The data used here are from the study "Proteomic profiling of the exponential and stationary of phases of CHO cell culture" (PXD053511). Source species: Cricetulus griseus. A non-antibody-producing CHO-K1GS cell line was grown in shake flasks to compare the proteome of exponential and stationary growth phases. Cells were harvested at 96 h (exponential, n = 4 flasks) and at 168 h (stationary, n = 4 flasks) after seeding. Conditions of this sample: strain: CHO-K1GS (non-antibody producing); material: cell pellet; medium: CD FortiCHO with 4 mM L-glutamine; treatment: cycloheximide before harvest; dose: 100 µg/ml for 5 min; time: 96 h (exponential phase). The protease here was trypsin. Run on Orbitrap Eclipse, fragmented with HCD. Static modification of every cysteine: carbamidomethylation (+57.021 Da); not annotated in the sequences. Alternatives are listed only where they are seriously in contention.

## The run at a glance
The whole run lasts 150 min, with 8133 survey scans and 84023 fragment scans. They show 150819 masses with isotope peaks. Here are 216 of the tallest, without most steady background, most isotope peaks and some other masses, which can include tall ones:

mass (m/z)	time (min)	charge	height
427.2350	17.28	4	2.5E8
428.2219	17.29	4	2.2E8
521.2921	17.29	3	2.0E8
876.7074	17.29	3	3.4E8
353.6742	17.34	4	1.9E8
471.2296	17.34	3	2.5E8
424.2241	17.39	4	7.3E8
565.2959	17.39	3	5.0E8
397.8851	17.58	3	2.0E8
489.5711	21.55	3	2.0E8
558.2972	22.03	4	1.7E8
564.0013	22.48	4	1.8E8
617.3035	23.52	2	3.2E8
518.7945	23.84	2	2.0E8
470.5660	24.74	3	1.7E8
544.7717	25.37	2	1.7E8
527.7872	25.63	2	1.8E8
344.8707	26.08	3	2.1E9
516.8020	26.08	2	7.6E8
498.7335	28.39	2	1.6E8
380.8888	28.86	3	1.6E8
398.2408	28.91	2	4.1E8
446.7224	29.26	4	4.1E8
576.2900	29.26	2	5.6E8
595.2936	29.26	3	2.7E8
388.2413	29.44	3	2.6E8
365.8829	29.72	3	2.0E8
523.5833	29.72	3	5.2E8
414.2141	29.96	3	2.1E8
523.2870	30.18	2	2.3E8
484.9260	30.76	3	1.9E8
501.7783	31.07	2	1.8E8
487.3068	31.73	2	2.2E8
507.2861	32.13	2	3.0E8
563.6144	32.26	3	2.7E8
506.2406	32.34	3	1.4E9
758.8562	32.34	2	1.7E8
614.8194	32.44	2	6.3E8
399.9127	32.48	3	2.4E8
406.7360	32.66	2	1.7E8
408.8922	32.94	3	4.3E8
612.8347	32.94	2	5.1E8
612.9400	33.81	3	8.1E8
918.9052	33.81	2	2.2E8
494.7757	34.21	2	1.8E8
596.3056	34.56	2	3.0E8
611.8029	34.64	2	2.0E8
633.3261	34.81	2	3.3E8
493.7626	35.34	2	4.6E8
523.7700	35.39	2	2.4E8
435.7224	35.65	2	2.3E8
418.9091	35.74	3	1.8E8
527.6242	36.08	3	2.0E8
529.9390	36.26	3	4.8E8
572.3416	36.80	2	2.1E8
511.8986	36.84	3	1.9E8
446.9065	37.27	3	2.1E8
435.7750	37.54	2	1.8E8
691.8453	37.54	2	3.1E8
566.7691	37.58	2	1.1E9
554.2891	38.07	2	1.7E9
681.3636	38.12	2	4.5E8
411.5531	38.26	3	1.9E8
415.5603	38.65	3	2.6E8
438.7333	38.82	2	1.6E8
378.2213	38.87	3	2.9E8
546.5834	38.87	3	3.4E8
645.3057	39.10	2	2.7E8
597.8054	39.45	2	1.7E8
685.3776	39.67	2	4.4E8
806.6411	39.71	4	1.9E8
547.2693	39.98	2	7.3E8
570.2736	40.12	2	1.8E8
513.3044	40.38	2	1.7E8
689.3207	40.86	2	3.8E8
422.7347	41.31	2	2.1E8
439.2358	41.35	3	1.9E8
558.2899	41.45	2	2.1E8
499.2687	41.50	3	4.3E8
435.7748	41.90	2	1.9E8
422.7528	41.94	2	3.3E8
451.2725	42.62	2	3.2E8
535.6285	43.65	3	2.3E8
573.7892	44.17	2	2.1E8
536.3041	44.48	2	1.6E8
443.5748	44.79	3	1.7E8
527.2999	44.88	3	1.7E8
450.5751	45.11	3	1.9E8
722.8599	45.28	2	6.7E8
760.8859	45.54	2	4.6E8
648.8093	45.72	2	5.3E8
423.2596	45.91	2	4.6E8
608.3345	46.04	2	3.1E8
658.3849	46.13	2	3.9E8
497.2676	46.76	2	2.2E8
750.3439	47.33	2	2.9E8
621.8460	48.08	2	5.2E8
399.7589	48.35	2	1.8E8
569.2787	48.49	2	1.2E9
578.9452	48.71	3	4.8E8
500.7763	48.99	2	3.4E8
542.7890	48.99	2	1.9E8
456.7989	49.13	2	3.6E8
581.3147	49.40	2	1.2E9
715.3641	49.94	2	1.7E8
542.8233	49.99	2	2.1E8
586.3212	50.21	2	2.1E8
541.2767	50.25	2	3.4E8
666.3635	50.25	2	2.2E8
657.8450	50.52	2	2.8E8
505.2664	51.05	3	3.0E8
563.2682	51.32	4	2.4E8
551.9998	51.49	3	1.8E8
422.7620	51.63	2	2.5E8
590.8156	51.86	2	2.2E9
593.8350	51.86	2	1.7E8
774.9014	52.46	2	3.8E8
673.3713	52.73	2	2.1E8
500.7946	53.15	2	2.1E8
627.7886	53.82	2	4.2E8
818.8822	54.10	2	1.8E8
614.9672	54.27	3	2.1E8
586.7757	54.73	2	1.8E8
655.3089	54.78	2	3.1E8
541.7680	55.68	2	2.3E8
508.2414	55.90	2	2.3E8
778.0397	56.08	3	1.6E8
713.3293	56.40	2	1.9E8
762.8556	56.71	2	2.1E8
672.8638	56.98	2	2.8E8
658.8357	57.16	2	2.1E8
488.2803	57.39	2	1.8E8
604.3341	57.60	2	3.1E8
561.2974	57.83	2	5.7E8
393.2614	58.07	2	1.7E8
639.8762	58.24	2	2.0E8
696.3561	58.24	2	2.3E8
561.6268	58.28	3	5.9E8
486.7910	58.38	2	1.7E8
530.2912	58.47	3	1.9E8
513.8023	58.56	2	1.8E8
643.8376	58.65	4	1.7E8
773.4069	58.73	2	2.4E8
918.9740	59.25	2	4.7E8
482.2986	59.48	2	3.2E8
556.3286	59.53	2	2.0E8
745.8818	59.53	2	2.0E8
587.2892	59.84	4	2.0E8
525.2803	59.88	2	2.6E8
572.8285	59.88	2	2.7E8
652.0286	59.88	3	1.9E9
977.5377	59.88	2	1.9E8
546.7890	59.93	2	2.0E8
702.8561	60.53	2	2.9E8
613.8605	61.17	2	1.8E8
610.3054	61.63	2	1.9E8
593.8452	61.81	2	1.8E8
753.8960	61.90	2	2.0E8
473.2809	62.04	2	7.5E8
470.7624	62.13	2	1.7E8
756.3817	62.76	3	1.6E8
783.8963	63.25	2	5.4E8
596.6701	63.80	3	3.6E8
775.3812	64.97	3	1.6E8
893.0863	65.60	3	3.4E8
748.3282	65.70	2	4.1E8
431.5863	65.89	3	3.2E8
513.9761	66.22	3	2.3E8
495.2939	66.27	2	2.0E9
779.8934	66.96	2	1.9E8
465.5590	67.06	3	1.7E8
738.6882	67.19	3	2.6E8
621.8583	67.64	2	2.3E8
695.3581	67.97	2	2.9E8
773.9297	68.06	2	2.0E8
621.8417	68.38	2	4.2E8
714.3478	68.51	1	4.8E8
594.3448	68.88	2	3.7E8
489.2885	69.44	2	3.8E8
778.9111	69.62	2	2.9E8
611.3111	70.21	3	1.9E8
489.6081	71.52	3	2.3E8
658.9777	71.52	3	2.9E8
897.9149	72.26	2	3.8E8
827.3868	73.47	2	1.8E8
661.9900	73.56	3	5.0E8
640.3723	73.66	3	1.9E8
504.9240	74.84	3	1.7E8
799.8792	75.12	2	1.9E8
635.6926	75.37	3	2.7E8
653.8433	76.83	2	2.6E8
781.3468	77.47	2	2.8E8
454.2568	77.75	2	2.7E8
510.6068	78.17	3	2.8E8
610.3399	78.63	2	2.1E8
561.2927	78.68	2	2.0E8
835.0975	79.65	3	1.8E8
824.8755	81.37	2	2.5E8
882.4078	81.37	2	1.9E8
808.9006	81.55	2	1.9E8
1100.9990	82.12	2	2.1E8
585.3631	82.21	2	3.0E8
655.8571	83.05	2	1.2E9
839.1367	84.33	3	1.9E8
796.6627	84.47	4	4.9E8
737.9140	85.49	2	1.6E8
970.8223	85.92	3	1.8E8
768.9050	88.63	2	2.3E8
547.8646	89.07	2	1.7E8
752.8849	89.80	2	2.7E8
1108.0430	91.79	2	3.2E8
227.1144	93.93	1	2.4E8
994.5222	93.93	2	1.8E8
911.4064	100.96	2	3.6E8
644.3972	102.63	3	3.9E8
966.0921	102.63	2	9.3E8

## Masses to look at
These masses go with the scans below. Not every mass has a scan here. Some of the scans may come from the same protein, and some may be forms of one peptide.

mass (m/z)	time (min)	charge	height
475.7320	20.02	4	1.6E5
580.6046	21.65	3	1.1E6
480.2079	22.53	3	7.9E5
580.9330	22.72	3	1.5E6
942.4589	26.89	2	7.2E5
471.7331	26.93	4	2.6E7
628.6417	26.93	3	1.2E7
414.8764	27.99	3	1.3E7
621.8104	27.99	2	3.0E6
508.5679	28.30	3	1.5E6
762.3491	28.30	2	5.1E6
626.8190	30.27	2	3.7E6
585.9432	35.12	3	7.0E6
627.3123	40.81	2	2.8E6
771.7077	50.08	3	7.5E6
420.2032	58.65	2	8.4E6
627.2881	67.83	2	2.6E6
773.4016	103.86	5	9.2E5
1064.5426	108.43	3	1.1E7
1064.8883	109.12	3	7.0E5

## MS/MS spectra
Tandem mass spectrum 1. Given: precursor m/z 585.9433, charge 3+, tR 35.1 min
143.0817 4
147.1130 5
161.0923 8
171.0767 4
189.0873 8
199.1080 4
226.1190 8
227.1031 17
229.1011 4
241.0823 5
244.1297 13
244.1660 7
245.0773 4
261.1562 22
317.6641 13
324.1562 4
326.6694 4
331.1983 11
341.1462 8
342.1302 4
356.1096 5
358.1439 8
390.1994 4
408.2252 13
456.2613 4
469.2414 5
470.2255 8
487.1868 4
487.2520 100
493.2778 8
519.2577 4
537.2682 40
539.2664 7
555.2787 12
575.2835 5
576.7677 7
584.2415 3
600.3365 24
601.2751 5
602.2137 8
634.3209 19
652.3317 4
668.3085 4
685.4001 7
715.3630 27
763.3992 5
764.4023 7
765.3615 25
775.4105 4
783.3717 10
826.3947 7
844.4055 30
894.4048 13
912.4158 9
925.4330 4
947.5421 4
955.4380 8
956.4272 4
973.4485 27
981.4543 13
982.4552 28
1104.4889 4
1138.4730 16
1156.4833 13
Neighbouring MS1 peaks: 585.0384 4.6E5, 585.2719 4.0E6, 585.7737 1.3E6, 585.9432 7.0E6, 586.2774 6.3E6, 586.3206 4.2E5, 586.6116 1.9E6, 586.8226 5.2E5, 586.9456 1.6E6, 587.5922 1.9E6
Annotated peaks: y1 (147.1130), int(PE-CO) (199.1080), int(PE) (227.1031), int(PM) (229.1011), y4++ (244.1297), int(ED) (245.0773), y2 (261.1562), b6-H2O++ (317.6641), int(PEP) (324.1562), b6++ (326.6694), int(PEN) (341.1462), int(EPM) (358.1439), y3 (390.1994), b4-H2O (408.2252), y4-H2O (469.2414), y4-NH3 (470.2255), int(EPME) (487.1868), y4 (487.2520), b5-H2O (537.2682), b5 (555.2787), int(PEPME) (584.2415), y5 (600.3365), y10++ (601.2751), int(PMEED) (602.2137), b6-H2O (634.3209), b6 (652.3317), y6 (715.3630), b7-H2O (765.3615), b7 (783.3717), y7-H2O (826.3947), y7 (844.4055), b8-H2O (894.4048), b8 (912.4158), y8-H2O (955.4380), y8-NH3 (956.4272), y8 (973.4485), y9 (1104.4889), b10-H2O (1138.4730), b10 (1156.4833)
Best hit: EAKPEPMEEDLPENK, probability 99%

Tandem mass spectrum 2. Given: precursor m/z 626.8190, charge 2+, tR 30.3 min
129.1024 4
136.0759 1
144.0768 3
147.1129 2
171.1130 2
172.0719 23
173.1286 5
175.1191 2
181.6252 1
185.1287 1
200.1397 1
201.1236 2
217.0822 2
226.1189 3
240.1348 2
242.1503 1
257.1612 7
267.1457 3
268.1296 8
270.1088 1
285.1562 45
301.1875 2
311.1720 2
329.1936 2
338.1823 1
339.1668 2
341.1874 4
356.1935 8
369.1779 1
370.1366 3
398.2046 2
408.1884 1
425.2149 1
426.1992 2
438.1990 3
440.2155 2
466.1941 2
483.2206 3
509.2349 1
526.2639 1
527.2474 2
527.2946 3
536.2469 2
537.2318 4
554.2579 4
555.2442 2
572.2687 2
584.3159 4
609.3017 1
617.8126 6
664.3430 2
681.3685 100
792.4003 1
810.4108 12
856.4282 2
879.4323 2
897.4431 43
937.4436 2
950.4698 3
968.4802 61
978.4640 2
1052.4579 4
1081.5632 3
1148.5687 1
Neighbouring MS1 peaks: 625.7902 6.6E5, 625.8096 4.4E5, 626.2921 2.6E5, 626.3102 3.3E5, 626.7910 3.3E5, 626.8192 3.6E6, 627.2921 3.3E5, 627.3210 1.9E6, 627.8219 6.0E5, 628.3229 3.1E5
Annotated peaks: a2 (144.0768), int(GL) (171.1130), b2 (172.0719), y1 (175.1191), int(LA) (185.1287), int(SE) (217.0822), int(GLA) (242.1503), a3 (257.1612), b3-H2O (267.1457), b3-NH3 (268.1296), b3 (285.1562), y3 (329.1936), b4-H2O (338.1823), b4-NH3 (339.1668), y7++ (341.1874), b4 (356.1935), b5-H2O (425.2149), b5-NH3 (426.1992), y9-H2O++ (440.2155), y5 (527.2946), b6-H2O (554.2579), b6-NH3 (555.2442), b6 (572.2687), y6 (584.3159), p-H2O++ (617.8126), y7-NH3 (664.3430), y7 (681.3685), y8-H2O (792.4003), y8 (810.4108), y9-H2O (879.4323), y9 (897.4431), y10-H2O (950.4698), y10 (968.4802), y11 (1081.5632)
Best hit: NGLASEPGPTGPR, probability 99%

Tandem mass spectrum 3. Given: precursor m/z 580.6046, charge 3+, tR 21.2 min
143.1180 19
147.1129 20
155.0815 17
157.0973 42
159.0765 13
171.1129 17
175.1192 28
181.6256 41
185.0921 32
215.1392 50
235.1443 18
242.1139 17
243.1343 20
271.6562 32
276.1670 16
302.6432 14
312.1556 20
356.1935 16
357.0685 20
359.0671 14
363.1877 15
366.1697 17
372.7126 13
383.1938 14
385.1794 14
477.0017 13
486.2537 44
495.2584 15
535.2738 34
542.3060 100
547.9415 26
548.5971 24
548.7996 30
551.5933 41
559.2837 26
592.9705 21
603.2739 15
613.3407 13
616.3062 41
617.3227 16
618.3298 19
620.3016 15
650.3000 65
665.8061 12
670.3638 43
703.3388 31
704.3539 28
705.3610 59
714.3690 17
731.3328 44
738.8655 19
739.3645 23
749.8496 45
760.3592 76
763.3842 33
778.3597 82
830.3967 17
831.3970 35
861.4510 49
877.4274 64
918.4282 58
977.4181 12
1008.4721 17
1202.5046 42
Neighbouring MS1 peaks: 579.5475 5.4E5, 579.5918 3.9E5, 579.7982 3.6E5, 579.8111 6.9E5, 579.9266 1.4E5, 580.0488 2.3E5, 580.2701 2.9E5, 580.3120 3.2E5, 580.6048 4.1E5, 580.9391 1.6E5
Annotated peaks: a2 (157.0973), y1 (175.1192), b2 (185.0921), b3 (242.1139), y5++ (271.6562), y5 (542.3060), y16+++ (551.5933), y6 (613.3407), b7-NH3 (618.3298), y12++ (665.8061), y7 (670.3638), y14++ (749.8496), y15++ (778.3597), y8 (830.3967), y11 (1202.5046)
Best hit: SPGPAKPDCCGAPNGVR, probability 99%
Probable second peptide in the scan: SKGESNQMNLDTASEK (3+), giving y1 (147.1129), y3 (363.1877), y5 (535.2738), b6 (603.2739), y6 (650.3000), b7 (731.3328), y7 (763.3842), y8 (877.4274), y9 (1008.4721)

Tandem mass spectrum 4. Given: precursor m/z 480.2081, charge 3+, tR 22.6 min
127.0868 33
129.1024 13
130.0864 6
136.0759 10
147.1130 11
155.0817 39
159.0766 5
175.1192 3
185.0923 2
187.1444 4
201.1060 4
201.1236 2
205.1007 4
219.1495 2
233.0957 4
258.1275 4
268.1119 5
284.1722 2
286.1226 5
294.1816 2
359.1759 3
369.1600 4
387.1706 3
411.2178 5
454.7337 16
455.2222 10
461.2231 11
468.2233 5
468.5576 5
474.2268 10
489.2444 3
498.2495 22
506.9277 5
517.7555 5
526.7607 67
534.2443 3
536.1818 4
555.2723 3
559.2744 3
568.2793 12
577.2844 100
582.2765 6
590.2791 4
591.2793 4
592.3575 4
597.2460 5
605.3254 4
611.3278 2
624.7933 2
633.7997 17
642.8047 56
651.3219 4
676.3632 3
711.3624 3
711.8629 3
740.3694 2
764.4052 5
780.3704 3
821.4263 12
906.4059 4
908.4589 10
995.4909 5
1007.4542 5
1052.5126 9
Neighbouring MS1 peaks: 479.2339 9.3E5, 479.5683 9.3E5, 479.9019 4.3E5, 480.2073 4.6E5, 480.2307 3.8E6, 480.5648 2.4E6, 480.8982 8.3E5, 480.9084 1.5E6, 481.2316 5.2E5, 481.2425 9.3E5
Annotated peaks: y1-H2O (129.1024), y1-NH3 (130.0864), imm. Y (136.0759), y1 (147.1130), y2 (284.1722), b4 (536.1818), y5 (611.3278), y6 (740.3694)
Best hit: CPDYYENNVHK, probability 90%
Probable second peptide in the scan: HQNATVLAGTSNVK (3+), giving y6 (605.3254), b6 (651.3219), y7 (676.3632), b7 (764.4052)

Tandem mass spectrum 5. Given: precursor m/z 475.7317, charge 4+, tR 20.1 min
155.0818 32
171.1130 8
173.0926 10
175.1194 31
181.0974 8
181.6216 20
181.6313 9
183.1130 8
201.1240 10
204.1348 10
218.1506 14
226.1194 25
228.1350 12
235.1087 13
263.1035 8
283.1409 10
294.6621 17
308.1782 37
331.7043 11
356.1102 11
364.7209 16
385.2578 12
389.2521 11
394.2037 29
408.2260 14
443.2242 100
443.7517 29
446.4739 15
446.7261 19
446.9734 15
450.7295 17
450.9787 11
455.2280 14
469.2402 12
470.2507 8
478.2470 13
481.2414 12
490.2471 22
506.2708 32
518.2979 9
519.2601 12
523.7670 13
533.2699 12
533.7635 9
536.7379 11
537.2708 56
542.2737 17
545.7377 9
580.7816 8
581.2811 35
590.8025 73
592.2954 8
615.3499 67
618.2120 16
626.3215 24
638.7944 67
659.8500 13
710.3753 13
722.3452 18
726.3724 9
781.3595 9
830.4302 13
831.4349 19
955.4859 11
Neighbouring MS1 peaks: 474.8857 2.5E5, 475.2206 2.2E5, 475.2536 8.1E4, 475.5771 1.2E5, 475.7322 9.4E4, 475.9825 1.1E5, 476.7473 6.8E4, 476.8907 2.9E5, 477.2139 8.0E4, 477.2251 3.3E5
Annotated peaks: a2 (173.0926), y5++ (308.1782), y6++ (364.7209), y3 (389.2521), b4-H2O (408.2260), int(PENK) (469.2402), y8-NH3++ (478.2470), y4 (518.2979), b5-H2O (537.2708), y9-H2O++ (542.2737), y5 (615.3499), int(PM[+15.9949]EED) (618.2120), b7-H2O (781.3595), y8-NH3 (955.4859)
Best hit: EAKPEPM[+15.9949]EEDLPENKK, probability 90%

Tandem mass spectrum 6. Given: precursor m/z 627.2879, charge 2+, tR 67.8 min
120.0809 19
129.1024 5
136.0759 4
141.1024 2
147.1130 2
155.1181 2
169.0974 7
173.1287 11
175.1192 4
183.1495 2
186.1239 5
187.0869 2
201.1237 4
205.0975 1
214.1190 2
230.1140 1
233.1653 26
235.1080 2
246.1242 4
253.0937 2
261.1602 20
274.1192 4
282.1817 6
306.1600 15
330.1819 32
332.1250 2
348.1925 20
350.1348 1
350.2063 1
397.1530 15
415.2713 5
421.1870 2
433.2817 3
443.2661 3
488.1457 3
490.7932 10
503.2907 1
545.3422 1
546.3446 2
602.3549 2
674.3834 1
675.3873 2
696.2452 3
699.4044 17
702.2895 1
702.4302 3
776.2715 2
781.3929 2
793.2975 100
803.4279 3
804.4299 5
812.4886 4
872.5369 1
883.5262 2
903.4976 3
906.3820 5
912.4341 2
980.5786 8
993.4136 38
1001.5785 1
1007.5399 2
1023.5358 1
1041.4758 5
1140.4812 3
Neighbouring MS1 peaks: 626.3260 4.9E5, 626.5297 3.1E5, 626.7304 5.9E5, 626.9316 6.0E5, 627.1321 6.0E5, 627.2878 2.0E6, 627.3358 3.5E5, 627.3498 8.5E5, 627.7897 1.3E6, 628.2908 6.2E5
Annotated peaks: imm. F (120.0809), int(SI-CO) (173.1287), y1 (175.1192), int(SI) (201.1237), a2 (233.1653), int(FS) (235.1080), b2 (261.1602), y2 (306.1600), b3-H2O (330.1819), b3 (348.1925), y6++ (397.1530), y3 (421.1870), b4-H2O (443.2661), int(PCDD) (488.1457), y5 (696.2452), y6-NH3 (776.2715), y6 (793.2975), y7 (906.3820), y8 (993.4136), y9 (1140.4812)
Best hit: LFSIPCDDMR, probability 99%

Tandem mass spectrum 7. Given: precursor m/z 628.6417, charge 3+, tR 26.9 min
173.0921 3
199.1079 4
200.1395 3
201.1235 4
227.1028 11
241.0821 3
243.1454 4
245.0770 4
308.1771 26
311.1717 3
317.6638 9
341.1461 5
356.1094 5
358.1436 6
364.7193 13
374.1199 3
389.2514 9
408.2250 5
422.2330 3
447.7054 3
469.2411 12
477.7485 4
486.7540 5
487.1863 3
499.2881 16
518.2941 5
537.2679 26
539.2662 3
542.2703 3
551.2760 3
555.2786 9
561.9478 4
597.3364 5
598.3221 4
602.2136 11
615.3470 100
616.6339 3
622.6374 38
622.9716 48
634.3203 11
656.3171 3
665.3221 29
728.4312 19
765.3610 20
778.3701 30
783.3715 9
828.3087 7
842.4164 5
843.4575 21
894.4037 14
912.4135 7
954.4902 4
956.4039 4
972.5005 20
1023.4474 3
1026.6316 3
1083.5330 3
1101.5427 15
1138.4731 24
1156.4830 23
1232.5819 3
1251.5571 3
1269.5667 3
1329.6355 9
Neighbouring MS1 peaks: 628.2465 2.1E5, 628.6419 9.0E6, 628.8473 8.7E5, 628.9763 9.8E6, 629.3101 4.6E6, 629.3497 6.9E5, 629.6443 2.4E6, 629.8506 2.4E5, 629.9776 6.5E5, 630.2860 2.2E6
Against scan 5, this peptide measures about 15.99 Da lighter. The peaks in common include scan 5's y3, y4, y5, y5++ and y6++.
Annotated peaks: a2 (173.0921), int(PE-CO) (199.1079), int(AK) (200.1395), int(PE) (227.1028), int(NK) (243.1454), int(ED) (245.0770), y5++ (308.1771), b3-H2O (311.1717), b6-H2O++ (317.6638), int(PEN) (341.1461), int(EED-H2O) (356.1094), int(EPM) (358.1436), y6++ (364.7193), int(EED) (374.1199), y3 (389.2514), b4-H2O (408.2250), y7++ (422.2330), b8-H2O++ (447.7054), int(PENK) (469.2411), y8-H2O++ (477.7485), y8++ (486.7540), int(EPME) (487.1863), y4 (518.2941), b5-H2O (537.2679), y9-H2O++ (542.2703), y9++ (551.2760), b5 (555.2786), y14+++ (561.9478), y5-H2O (597.3364), y5-NH3 (598.3221), int(PMEED) (602.2136), y5 (615.3470), p-H2O+++ (622.6374), p-NH3+++ (622.9716), b6-H2O (634.3203), y11-H2O++ (656.3171), y11++ (665.3221), y6 (728.4312), b7-H2O (765.3610), y13++ (778.3701), b7 (783.3715), y14++ (842.4164), y7 (843.4575), b8-H2O (894.4037), b8 (912.4135), y8-H2O (954.4902), y8 (972.5005), b9-H2O (1023.4474), y9-H2O (1083.5330), y9 (1101.5427), b10-H2O (1138.4731), b10 (1156.4830), y10 (1232.5819), b11-H2O (1251.5571), b11 (1269.5667), y11 (1329.6355)
Best hit: EAKPEPMEEDLPENKK, probability 99%

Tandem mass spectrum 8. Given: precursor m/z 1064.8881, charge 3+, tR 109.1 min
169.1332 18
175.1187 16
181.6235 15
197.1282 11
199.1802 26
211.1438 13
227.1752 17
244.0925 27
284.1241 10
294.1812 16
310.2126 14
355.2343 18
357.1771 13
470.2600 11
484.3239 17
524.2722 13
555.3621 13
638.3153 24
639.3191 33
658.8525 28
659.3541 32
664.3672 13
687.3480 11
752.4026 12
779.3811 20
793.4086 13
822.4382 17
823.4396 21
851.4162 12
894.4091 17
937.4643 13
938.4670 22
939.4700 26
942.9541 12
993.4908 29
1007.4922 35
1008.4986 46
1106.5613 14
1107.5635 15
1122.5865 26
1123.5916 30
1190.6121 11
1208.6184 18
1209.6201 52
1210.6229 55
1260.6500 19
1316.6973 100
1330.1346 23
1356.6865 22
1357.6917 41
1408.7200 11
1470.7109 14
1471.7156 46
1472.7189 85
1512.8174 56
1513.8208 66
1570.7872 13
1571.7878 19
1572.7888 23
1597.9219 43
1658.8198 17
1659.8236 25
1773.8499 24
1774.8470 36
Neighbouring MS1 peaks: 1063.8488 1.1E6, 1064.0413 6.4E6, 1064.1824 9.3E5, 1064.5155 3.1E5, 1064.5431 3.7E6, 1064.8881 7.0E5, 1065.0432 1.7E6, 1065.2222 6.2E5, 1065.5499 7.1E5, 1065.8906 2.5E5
Annotated peaks: y1 (175.1187), int(APD) (284.1241), int(PVP) (294.1812), int(PVL) (310.2126), y12++ (658.8525), y12++ iso1 (659.3541), b7 (664.3672), y7 (779.3811), b8 (793.4086), y8 (894.4091), b10 (993.4908), y9 (1007.4922), y9 iso1 (1008.4986), y10 (1106.5613), y10 iso1 (1107.5635), b13 (1260.6500), y12 (1316.6973), y14 (1512.8174), y14 iso1 (1513.8208)
Best hit: AAPDPVLEAEPVAFGSQPVPLVLDNGSFQAR selected as M+1, probability 90%

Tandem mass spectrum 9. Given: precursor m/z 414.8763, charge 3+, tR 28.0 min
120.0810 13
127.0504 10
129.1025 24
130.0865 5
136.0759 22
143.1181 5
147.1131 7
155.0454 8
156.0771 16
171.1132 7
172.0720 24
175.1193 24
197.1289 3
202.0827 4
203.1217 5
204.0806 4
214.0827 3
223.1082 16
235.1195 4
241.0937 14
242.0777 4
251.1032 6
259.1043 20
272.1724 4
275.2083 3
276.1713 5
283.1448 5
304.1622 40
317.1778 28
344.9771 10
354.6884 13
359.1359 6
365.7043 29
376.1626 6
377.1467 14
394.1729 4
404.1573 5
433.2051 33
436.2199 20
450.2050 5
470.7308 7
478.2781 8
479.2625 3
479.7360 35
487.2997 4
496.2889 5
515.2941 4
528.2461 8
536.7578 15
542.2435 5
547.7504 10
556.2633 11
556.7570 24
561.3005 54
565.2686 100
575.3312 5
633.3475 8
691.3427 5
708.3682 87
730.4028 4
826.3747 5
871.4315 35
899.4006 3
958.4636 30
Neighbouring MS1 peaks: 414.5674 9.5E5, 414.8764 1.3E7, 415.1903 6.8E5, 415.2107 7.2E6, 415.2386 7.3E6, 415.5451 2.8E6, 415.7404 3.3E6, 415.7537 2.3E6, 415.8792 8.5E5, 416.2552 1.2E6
Annotated peaks: imm. F (120.0810), imm. Y (136.0759), a2 (143.1181), b2 (171.1132), int(GN) (172.0720), y1 (175.1193), int(NS) (202.0827), int(SY-CO) (223.1082), int(GNS-H2O) (241.0937), int(SY) (251.1032), int(GNS) (259.1043), int(FK) (276.1713), y2 (304.1622), y5++ (354.6884), y3 (433.2051), y6++ (436.2199), y7-H2O++ (470.7308), y7++ (479.7360), y8-NH3++ (528.2461), y8++ (536.7578), y9-H2O++ (556.2633), y9-NH3++ (556.7570), y4 (561.3005), y9++ (565.2686), y5-NH3 (691.3427), y5 (708.3682), y6 (871.4315), y7 (958.4636)
Best hit: IGNSYFKEER, probability 99%

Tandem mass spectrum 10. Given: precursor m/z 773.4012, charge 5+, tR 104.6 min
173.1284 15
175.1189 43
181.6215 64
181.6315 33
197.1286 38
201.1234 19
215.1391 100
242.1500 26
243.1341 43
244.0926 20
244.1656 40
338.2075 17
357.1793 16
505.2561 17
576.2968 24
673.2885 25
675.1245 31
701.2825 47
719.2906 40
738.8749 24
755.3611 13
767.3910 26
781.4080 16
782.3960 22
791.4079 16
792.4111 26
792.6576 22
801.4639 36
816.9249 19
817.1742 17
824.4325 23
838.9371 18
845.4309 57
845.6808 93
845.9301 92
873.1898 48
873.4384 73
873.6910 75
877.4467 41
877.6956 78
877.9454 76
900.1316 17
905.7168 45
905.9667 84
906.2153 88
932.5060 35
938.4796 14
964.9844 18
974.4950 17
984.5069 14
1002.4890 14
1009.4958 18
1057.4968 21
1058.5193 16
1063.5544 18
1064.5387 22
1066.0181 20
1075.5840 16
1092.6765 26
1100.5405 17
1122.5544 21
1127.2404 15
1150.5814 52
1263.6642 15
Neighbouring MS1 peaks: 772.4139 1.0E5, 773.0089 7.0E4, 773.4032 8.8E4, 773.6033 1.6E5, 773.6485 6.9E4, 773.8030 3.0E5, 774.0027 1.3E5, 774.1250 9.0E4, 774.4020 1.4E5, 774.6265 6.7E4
Annotated peaks: none
Best hit: not identified

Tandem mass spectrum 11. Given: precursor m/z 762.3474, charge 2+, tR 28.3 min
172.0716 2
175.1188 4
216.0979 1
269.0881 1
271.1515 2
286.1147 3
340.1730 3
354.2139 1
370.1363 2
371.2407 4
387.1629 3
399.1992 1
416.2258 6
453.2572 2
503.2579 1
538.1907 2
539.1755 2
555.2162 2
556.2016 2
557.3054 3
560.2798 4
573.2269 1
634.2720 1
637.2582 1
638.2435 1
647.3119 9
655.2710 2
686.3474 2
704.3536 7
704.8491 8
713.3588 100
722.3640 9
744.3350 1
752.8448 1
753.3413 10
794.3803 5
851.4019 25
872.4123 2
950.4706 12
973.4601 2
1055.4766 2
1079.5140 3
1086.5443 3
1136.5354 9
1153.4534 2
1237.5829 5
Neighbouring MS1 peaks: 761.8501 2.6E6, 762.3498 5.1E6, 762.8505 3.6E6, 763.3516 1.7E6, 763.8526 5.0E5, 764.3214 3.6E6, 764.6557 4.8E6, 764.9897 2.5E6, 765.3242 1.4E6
Annotated peaks: y1 (175.1188), b2 (271.1515), b3-H3PO4 (340.1730), y3-NH3 (354.2139), y3 (371.2407), b4-H3PO4 (453.2572), y5 (557.3054), b5-H2O (634.2720), y6 (686.3474), p-H3PO4++ (713.3588), p-H2O++ (753.3413), y8 (872.4123), y9 (973.4601), b10-H3PO4 (1055.4766), y10 (1086.5443), b10 (1153.4534)
Best hit: RNS[+79.9663]LTGEEGEPVR, probability 95%

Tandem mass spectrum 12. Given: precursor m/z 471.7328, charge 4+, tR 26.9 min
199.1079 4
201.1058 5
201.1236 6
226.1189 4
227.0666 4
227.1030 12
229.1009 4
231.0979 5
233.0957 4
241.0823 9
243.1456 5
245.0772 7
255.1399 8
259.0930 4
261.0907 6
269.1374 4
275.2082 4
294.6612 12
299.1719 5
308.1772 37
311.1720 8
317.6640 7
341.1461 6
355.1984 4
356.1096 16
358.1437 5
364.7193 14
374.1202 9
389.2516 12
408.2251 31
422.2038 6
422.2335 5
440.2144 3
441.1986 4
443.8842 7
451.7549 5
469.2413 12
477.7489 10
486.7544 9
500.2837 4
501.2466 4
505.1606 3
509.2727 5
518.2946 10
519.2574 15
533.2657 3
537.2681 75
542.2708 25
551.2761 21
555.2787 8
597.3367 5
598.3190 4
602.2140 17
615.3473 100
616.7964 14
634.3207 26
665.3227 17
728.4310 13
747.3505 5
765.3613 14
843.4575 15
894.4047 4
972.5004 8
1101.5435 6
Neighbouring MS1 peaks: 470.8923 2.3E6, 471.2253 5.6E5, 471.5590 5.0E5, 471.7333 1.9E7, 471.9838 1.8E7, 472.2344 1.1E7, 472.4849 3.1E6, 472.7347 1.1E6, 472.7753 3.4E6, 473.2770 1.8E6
Same neutral mass as scan 7, in a different charge state and at about the same time. Recurring here: scan 7's y6++, y7, y7++, y8, y8++, y9, y9++ and y11++.
Annotated peaks: int(PE-CO) (199.1079), int(PM-CO) (201.1058), int(ED-H2O) (227.0666), int(PE) (227.1030), int(PM) (229.1009), int(EE-CO) (231.0979), int(ME-CO) (233.0957), int(EE-H2O) (241.0823), int(NK) (243.1456), int(ED) (245.0772), int(EE) (259.0930), int(ME) (261.0907), b5-H2O++ (269.1374), y2 (275.2082), y5-H2O++ (299.1719), y5++ (308.1772), b3-H2O (311.1720), b6-H2O++ (317.6640), int(PEN) (341.1461), int(KPE) (355.1984), int(EED-H2O) (356.1096), int(EPM) (358.1437), y6++ (364.7193), int(EED) (374.1202), y3 (389.2516), b4-H2O (408.2251), y7++ (422.2335), y11+++ (443.8842), int(PENK) (469.2413), y8-H2O++ (477.7489), y8++ (486.7544), y4-H2O (500.2837), int(MEED) (505.1606), y4 (518.2946), b5-H2O (537.2681), y9-H2O++ (542.2708), y9++ (551.2761), b5 (555.2787), y5-H2O (597.3367), y5-NH3 (598.3190), int(PMEED) (602.2140), y5 (615.3473), y10++ (616.7964), b6-H2O (634.3207), y11++ (665.3227), y6 (728.4310), b7-H2O (765.3613), y7 (843.4575), b8-H2O (894.4047), y8 (972.5004), y9 (1101.5435)
Best hit: EAKPEPMEEDLPENKK, probability 99%

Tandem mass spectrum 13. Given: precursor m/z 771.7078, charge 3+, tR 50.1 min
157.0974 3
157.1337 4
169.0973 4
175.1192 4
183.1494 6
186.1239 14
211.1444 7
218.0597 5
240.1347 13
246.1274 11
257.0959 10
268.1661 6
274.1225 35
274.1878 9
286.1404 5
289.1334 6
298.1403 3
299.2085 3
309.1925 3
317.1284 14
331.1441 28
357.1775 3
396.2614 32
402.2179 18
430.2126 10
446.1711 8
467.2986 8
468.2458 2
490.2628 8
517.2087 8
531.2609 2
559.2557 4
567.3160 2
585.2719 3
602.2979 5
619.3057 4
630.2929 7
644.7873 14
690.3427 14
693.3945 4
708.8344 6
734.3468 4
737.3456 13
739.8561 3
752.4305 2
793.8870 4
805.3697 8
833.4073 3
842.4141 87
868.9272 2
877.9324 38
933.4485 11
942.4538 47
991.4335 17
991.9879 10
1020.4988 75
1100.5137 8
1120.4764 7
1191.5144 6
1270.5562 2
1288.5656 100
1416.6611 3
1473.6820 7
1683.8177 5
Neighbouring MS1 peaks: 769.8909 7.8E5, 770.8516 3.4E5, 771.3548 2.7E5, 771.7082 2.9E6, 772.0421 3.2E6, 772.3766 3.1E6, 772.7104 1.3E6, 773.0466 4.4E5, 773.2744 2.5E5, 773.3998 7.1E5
Annotated peaks: int(GV) (157.0974), int(AP) (169.0973), y1 (175.1192), int(PL-CO) (183.1494), int(GK) (186.1239), int(PL) (211.1444), int(CG) (218.0597), a2 (246.1274), int(PLG) (268.1661), b2 (274.1225), y2 (274.1878), int(GVE) (286.1404), int(EAP) (298.1403), int(LGK) (299.2085), int(CGV) (317.1284), b3 (331.1441), int(GVEA) (357.1775), int(PLGK) (396.2614), a4 (402.2179), b4 (430.2126), int(CGVE) (446.1711), y4 (490.2628), a5 (531.2609), b5 (559.2557), a6 (602.2979), y5 (619.3057), b6 (630.2929), y12++ (644.7873), y6 (690.3427), y13++ (708.8344), y14++ (737.3456), y15++ (793.8870), y7 (805.3697), y16-H2O++ (833.4073), y16++ (842.4141), y17-H2O++ (868.9272), y17++ (877.9324), y18-H2O++ (933.4485), y18++ (942.4538), y9 (991.4335), y19++ (991.9879), y20++ (1020.4988), y21++ (1100.5137), y10 (1120.4764), y11 (1191.5144), y12-H2O (1270.5562), y12 (1288.5656), y13 (1416.6611), y14 (1473.6820), y16 (1683.8177)
Best hit: LCGVEAPLGKPAEGEDAESEVR, probability 99%

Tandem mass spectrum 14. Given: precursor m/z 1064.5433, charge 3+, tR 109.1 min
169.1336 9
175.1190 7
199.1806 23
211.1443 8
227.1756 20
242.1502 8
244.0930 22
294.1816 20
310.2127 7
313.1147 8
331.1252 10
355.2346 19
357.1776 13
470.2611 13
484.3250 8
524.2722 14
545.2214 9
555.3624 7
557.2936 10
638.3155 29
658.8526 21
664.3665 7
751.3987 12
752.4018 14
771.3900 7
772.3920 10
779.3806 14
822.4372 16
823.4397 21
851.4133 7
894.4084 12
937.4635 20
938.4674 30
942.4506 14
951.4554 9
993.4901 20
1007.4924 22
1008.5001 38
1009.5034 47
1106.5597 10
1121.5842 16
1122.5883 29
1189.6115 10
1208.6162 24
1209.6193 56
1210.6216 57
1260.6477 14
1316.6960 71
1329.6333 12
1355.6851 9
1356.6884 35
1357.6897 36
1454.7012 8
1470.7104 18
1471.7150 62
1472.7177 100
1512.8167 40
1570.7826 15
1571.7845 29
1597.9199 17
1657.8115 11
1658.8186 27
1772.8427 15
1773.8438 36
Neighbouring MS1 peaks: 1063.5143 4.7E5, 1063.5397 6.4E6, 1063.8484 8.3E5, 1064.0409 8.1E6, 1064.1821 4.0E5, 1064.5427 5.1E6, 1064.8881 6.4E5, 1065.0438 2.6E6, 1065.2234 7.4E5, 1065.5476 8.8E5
Annotated peaks: y1 (175.1190), y12++ (658.8526), b7 (664.3665), y7 (779.3806), y8 (894.4084), b10 (993.4901), y9 (1007.4924), y10 (1106.5597), b12 (1189.6115), b13 (1260.6477), y12 (1316.6960), y14 (1512.8167)
Best hit: AAPDPVLEAEPVAFGSQPVPLVLDNGSFQAR, probability 90%

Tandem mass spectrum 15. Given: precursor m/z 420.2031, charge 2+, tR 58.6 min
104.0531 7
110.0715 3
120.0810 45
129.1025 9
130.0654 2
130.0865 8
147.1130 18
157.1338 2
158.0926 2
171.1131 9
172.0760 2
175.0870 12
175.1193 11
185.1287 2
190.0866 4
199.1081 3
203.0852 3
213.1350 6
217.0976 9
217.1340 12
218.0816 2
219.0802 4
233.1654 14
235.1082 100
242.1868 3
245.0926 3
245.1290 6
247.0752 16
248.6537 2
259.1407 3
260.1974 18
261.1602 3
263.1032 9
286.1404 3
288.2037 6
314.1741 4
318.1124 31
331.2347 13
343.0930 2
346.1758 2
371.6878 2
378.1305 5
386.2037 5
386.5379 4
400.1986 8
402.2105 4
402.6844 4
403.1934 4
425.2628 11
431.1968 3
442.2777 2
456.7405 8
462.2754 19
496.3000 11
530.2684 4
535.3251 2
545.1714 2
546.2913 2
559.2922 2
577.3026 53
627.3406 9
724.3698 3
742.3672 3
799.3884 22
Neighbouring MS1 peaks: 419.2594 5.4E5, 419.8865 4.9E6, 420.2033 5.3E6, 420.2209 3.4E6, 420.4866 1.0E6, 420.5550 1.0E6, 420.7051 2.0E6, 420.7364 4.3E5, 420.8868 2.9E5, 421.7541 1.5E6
Annotated peaks: imm. M (104.0531), imm. F (120.0810), y1-H2O (129.1025), y1-NH3 (130.0865), y1 (147.1130), int(AL-CO) (157.1338), int(AL) (185.1287), int(MA) (203.0852), int(DM-CO) (219.0802), a2 (235.1082), y2-H2O (242.1868), b2-H2O (245.0926), int(DM) (247.0752), y2 (260.1974), b2 (263.1032), int(DMA) (318.1124), y3 (331.2347), b3 (378.1305), int(DMAL) (431.1968), y4 (462.2754), y5-H2O (559.2922), y5 (577.3026), y6 (724.3698)
Best hit: DFDMALK, probability 99%
Probable second peptide in the scan: TPFLGDMAHIR (3+), giving y1 (175.1193), b2 (199.1081), y2 (288.2037), b3 (346.1758), y3 (425.2628), y4 (496.3000), y5 (627.3406), y6 (742.3672), y7 (799.3884)

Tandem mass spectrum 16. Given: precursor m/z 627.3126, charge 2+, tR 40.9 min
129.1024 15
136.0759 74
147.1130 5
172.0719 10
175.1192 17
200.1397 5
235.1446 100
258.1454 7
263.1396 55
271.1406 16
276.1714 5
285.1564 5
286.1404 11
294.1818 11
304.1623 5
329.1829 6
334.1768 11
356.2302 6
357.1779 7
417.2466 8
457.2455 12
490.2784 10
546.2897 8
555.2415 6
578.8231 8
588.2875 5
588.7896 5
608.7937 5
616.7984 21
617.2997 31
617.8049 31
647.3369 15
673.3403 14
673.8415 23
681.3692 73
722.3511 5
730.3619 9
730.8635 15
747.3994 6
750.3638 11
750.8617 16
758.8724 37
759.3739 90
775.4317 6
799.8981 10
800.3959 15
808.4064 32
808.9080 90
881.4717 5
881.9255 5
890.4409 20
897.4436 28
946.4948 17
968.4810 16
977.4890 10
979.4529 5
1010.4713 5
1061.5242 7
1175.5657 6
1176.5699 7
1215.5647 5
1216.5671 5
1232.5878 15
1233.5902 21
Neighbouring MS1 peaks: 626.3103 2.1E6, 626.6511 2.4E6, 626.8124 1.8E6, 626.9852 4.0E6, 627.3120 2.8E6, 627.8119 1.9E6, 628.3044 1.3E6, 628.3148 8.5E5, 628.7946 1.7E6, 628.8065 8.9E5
Relative to scan 2, the neutral mass is about 0.99 Da heavier. Shared peaks include scan 2's y1, y7, y9 and y10. Moved by the same mass: scan 2's b3 to 286.1404, b4 to 357.1779.
Annotated peaks: y1 (175.1192), a3 (258.1454), b3 (286.1404), a4 (329.1829), b4 (357.1779), b6-H2O (555.2415), y7 (681.3692), y9 (897.4436), y10 (968.4810)
Best hit: N[+0.9840]GLASEPGPTGPR, probability 50%

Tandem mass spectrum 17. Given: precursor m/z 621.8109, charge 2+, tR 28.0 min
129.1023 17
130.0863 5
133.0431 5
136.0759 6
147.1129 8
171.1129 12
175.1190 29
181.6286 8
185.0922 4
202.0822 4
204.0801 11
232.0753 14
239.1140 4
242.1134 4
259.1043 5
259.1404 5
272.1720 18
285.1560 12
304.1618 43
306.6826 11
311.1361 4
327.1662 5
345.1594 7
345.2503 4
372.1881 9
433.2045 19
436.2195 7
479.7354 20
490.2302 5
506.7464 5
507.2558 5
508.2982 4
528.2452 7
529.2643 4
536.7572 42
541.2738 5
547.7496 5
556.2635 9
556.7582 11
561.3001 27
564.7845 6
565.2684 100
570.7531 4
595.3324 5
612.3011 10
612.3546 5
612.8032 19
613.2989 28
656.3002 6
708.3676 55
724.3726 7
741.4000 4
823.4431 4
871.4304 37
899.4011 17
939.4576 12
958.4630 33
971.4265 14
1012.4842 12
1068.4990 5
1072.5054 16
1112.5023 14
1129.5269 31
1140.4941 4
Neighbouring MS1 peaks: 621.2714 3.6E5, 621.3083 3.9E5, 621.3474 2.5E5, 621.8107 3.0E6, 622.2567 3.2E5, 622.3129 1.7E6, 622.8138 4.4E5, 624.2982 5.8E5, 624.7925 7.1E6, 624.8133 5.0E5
Same neutral mass as scan 9, in a different charge state and at about the same time. Recurring here: that scan's y4, y5, y6, y6++, y7, y7++, y8++ and y9++.
Annotated peaks: imm. Y (136.0759), b2 (171.1129), y1 (175.1190), int(NS) (202.0822), int(GNS) (259.1043), b3 (285.1560), y2 (304.1618), b4 (372.1881), y3 (433.2045), y6++ (436.2195), y7++ (479.7354), y8-NH3++ (528.2452), y8++ (536.7572), y9-H2O++ (556.2635), y9-NH3++ (556.7582), y4 (561.3001), y9++ (565.2684), p-H2O++ (612.8032), p-NH3++ (613.2989), y5 (708.3676), y6 (871.4304), b8 (939.4576), y7 (958.4630), b9 (1068.4990), y8 (1072.5054), y9-NH3 (1112.5023), y9 (1129.5269)
Best hit: IGNSYFKEER, probability 99%

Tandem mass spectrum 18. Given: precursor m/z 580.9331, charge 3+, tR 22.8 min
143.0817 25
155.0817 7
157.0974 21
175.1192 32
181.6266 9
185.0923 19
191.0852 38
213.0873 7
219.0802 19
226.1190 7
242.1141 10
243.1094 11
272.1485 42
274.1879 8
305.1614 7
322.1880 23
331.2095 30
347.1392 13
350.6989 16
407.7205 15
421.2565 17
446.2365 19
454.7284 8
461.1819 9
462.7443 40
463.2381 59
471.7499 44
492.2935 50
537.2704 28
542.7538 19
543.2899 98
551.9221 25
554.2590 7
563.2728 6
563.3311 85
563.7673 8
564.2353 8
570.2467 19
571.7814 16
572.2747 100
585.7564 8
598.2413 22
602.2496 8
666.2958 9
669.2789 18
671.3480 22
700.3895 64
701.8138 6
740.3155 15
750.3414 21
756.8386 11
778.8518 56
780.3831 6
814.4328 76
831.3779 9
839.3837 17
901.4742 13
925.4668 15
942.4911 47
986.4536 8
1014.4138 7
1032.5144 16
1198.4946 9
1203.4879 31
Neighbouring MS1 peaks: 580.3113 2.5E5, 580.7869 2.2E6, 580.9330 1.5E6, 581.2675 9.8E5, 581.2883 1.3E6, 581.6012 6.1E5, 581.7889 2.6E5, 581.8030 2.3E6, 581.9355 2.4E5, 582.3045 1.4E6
Relative to scan 3, this peptide measures about 0.99 Da heavier. The peaks in common include scan 3's b2, b3 and y1. Shifted by that mass, divided by the ion's charge: scan 3's y5 to 543.2899, y5++ to 272.1485, y7 to 671.3480, y8 to 831.3779, y11 to 1203.4879.
Annotated peaks: a2 (157.0974), y1 (175.1192), b2 (185.0923), int(GPA) (226.1190), b3 (242.1141), y5++ (272.1485), y2 (274.1879), y3 (331.2095), y4 (446.2365), y5 (543.2899), y16+++ (551.9221), b11++ (564.2353), y11++ (602.2496), y12++ (666.2958), y7 (671.3480), y13++ (701.8138), y14++ (750.3414), y15++ (778.8518), y8 (831.3779), b12 (1198.4946), y11 (1203.4879)
Best hit: SPGPAKPDCCGAPN[+0.9840]GVR, probability 99%

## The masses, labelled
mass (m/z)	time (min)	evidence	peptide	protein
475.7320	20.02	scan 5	EAKPEPM[+15.9949]EEDLPENKK	STIP1
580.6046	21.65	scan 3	SPGPAKPDCCGAPNGVR	Sgpp1
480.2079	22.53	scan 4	CPDYYENNVHK	Actr5
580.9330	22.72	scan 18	SPGPAKPDCCGAPN[+0.9840]GVR	Sgpp1
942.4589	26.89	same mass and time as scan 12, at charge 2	EAKPEPMEEDLPENKK	STIP1
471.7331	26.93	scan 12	EAKPEPMEEDLPENKK	STIP1
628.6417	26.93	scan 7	EAKPEPMEEDLPENKK	STIP1
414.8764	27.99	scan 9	IGNSYFKEER	STIP1
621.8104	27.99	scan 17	IGNSYFKEER	STIP1
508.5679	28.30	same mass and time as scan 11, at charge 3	RNS[+79.9663]LTGEEGEPVR	Sgpp1
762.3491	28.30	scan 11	RNS[+79.9663]LTGEEGEPVR	Sgpp1
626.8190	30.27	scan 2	NGLASEPGPTGPR	Sgpp1
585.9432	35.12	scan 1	EAKPEPMEEDLPENK	STIP1
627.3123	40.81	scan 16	N[+0.9840]GLASEPGPTGPR (uncertain)	Sgpp1, if the peptide is right
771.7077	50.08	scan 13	LCGVEAPLGKPAEGEDAESEVR	Sgpp1
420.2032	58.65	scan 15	DFDMALK	STIP1
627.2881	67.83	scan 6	LFSIPCDDMR	Sgpp1
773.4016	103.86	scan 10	unknown	-
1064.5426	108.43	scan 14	AAPDPVLEAEPVAFGSQPVPLVLDNGSFQAR	Actr5
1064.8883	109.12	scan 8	AAPDPVLEAEPVAFGSQPVPLVLDNGSFQAR selected as M+1	Actr5

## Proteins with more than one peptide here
- Scans 1, 5, 7, 9, 12, 15 and 17: 4 peptides of Stress-induced-phosphoprotein 1 (STIP1, O54981). These scans cover residues 208-223, 240-246 and 306-315 of its 543 residues.
- Scans 2, 3, 6, 11, 13 and 18: 5 peptides of Sphingosine-1-phosphate phosphatase 1 (Sgpp1, A0A8C2LER7). These scans cover residues 26-47, 65-94, 101-113 and 385-394 of its 432 residues. Scan 16 may belong here too.
- Scans 4, 8 and 14: 2 peptides of Actin-related protein 5 (Actr5, A0A9J7G601). These scans cover residues 13-43 and 265-275 of its 631 residues.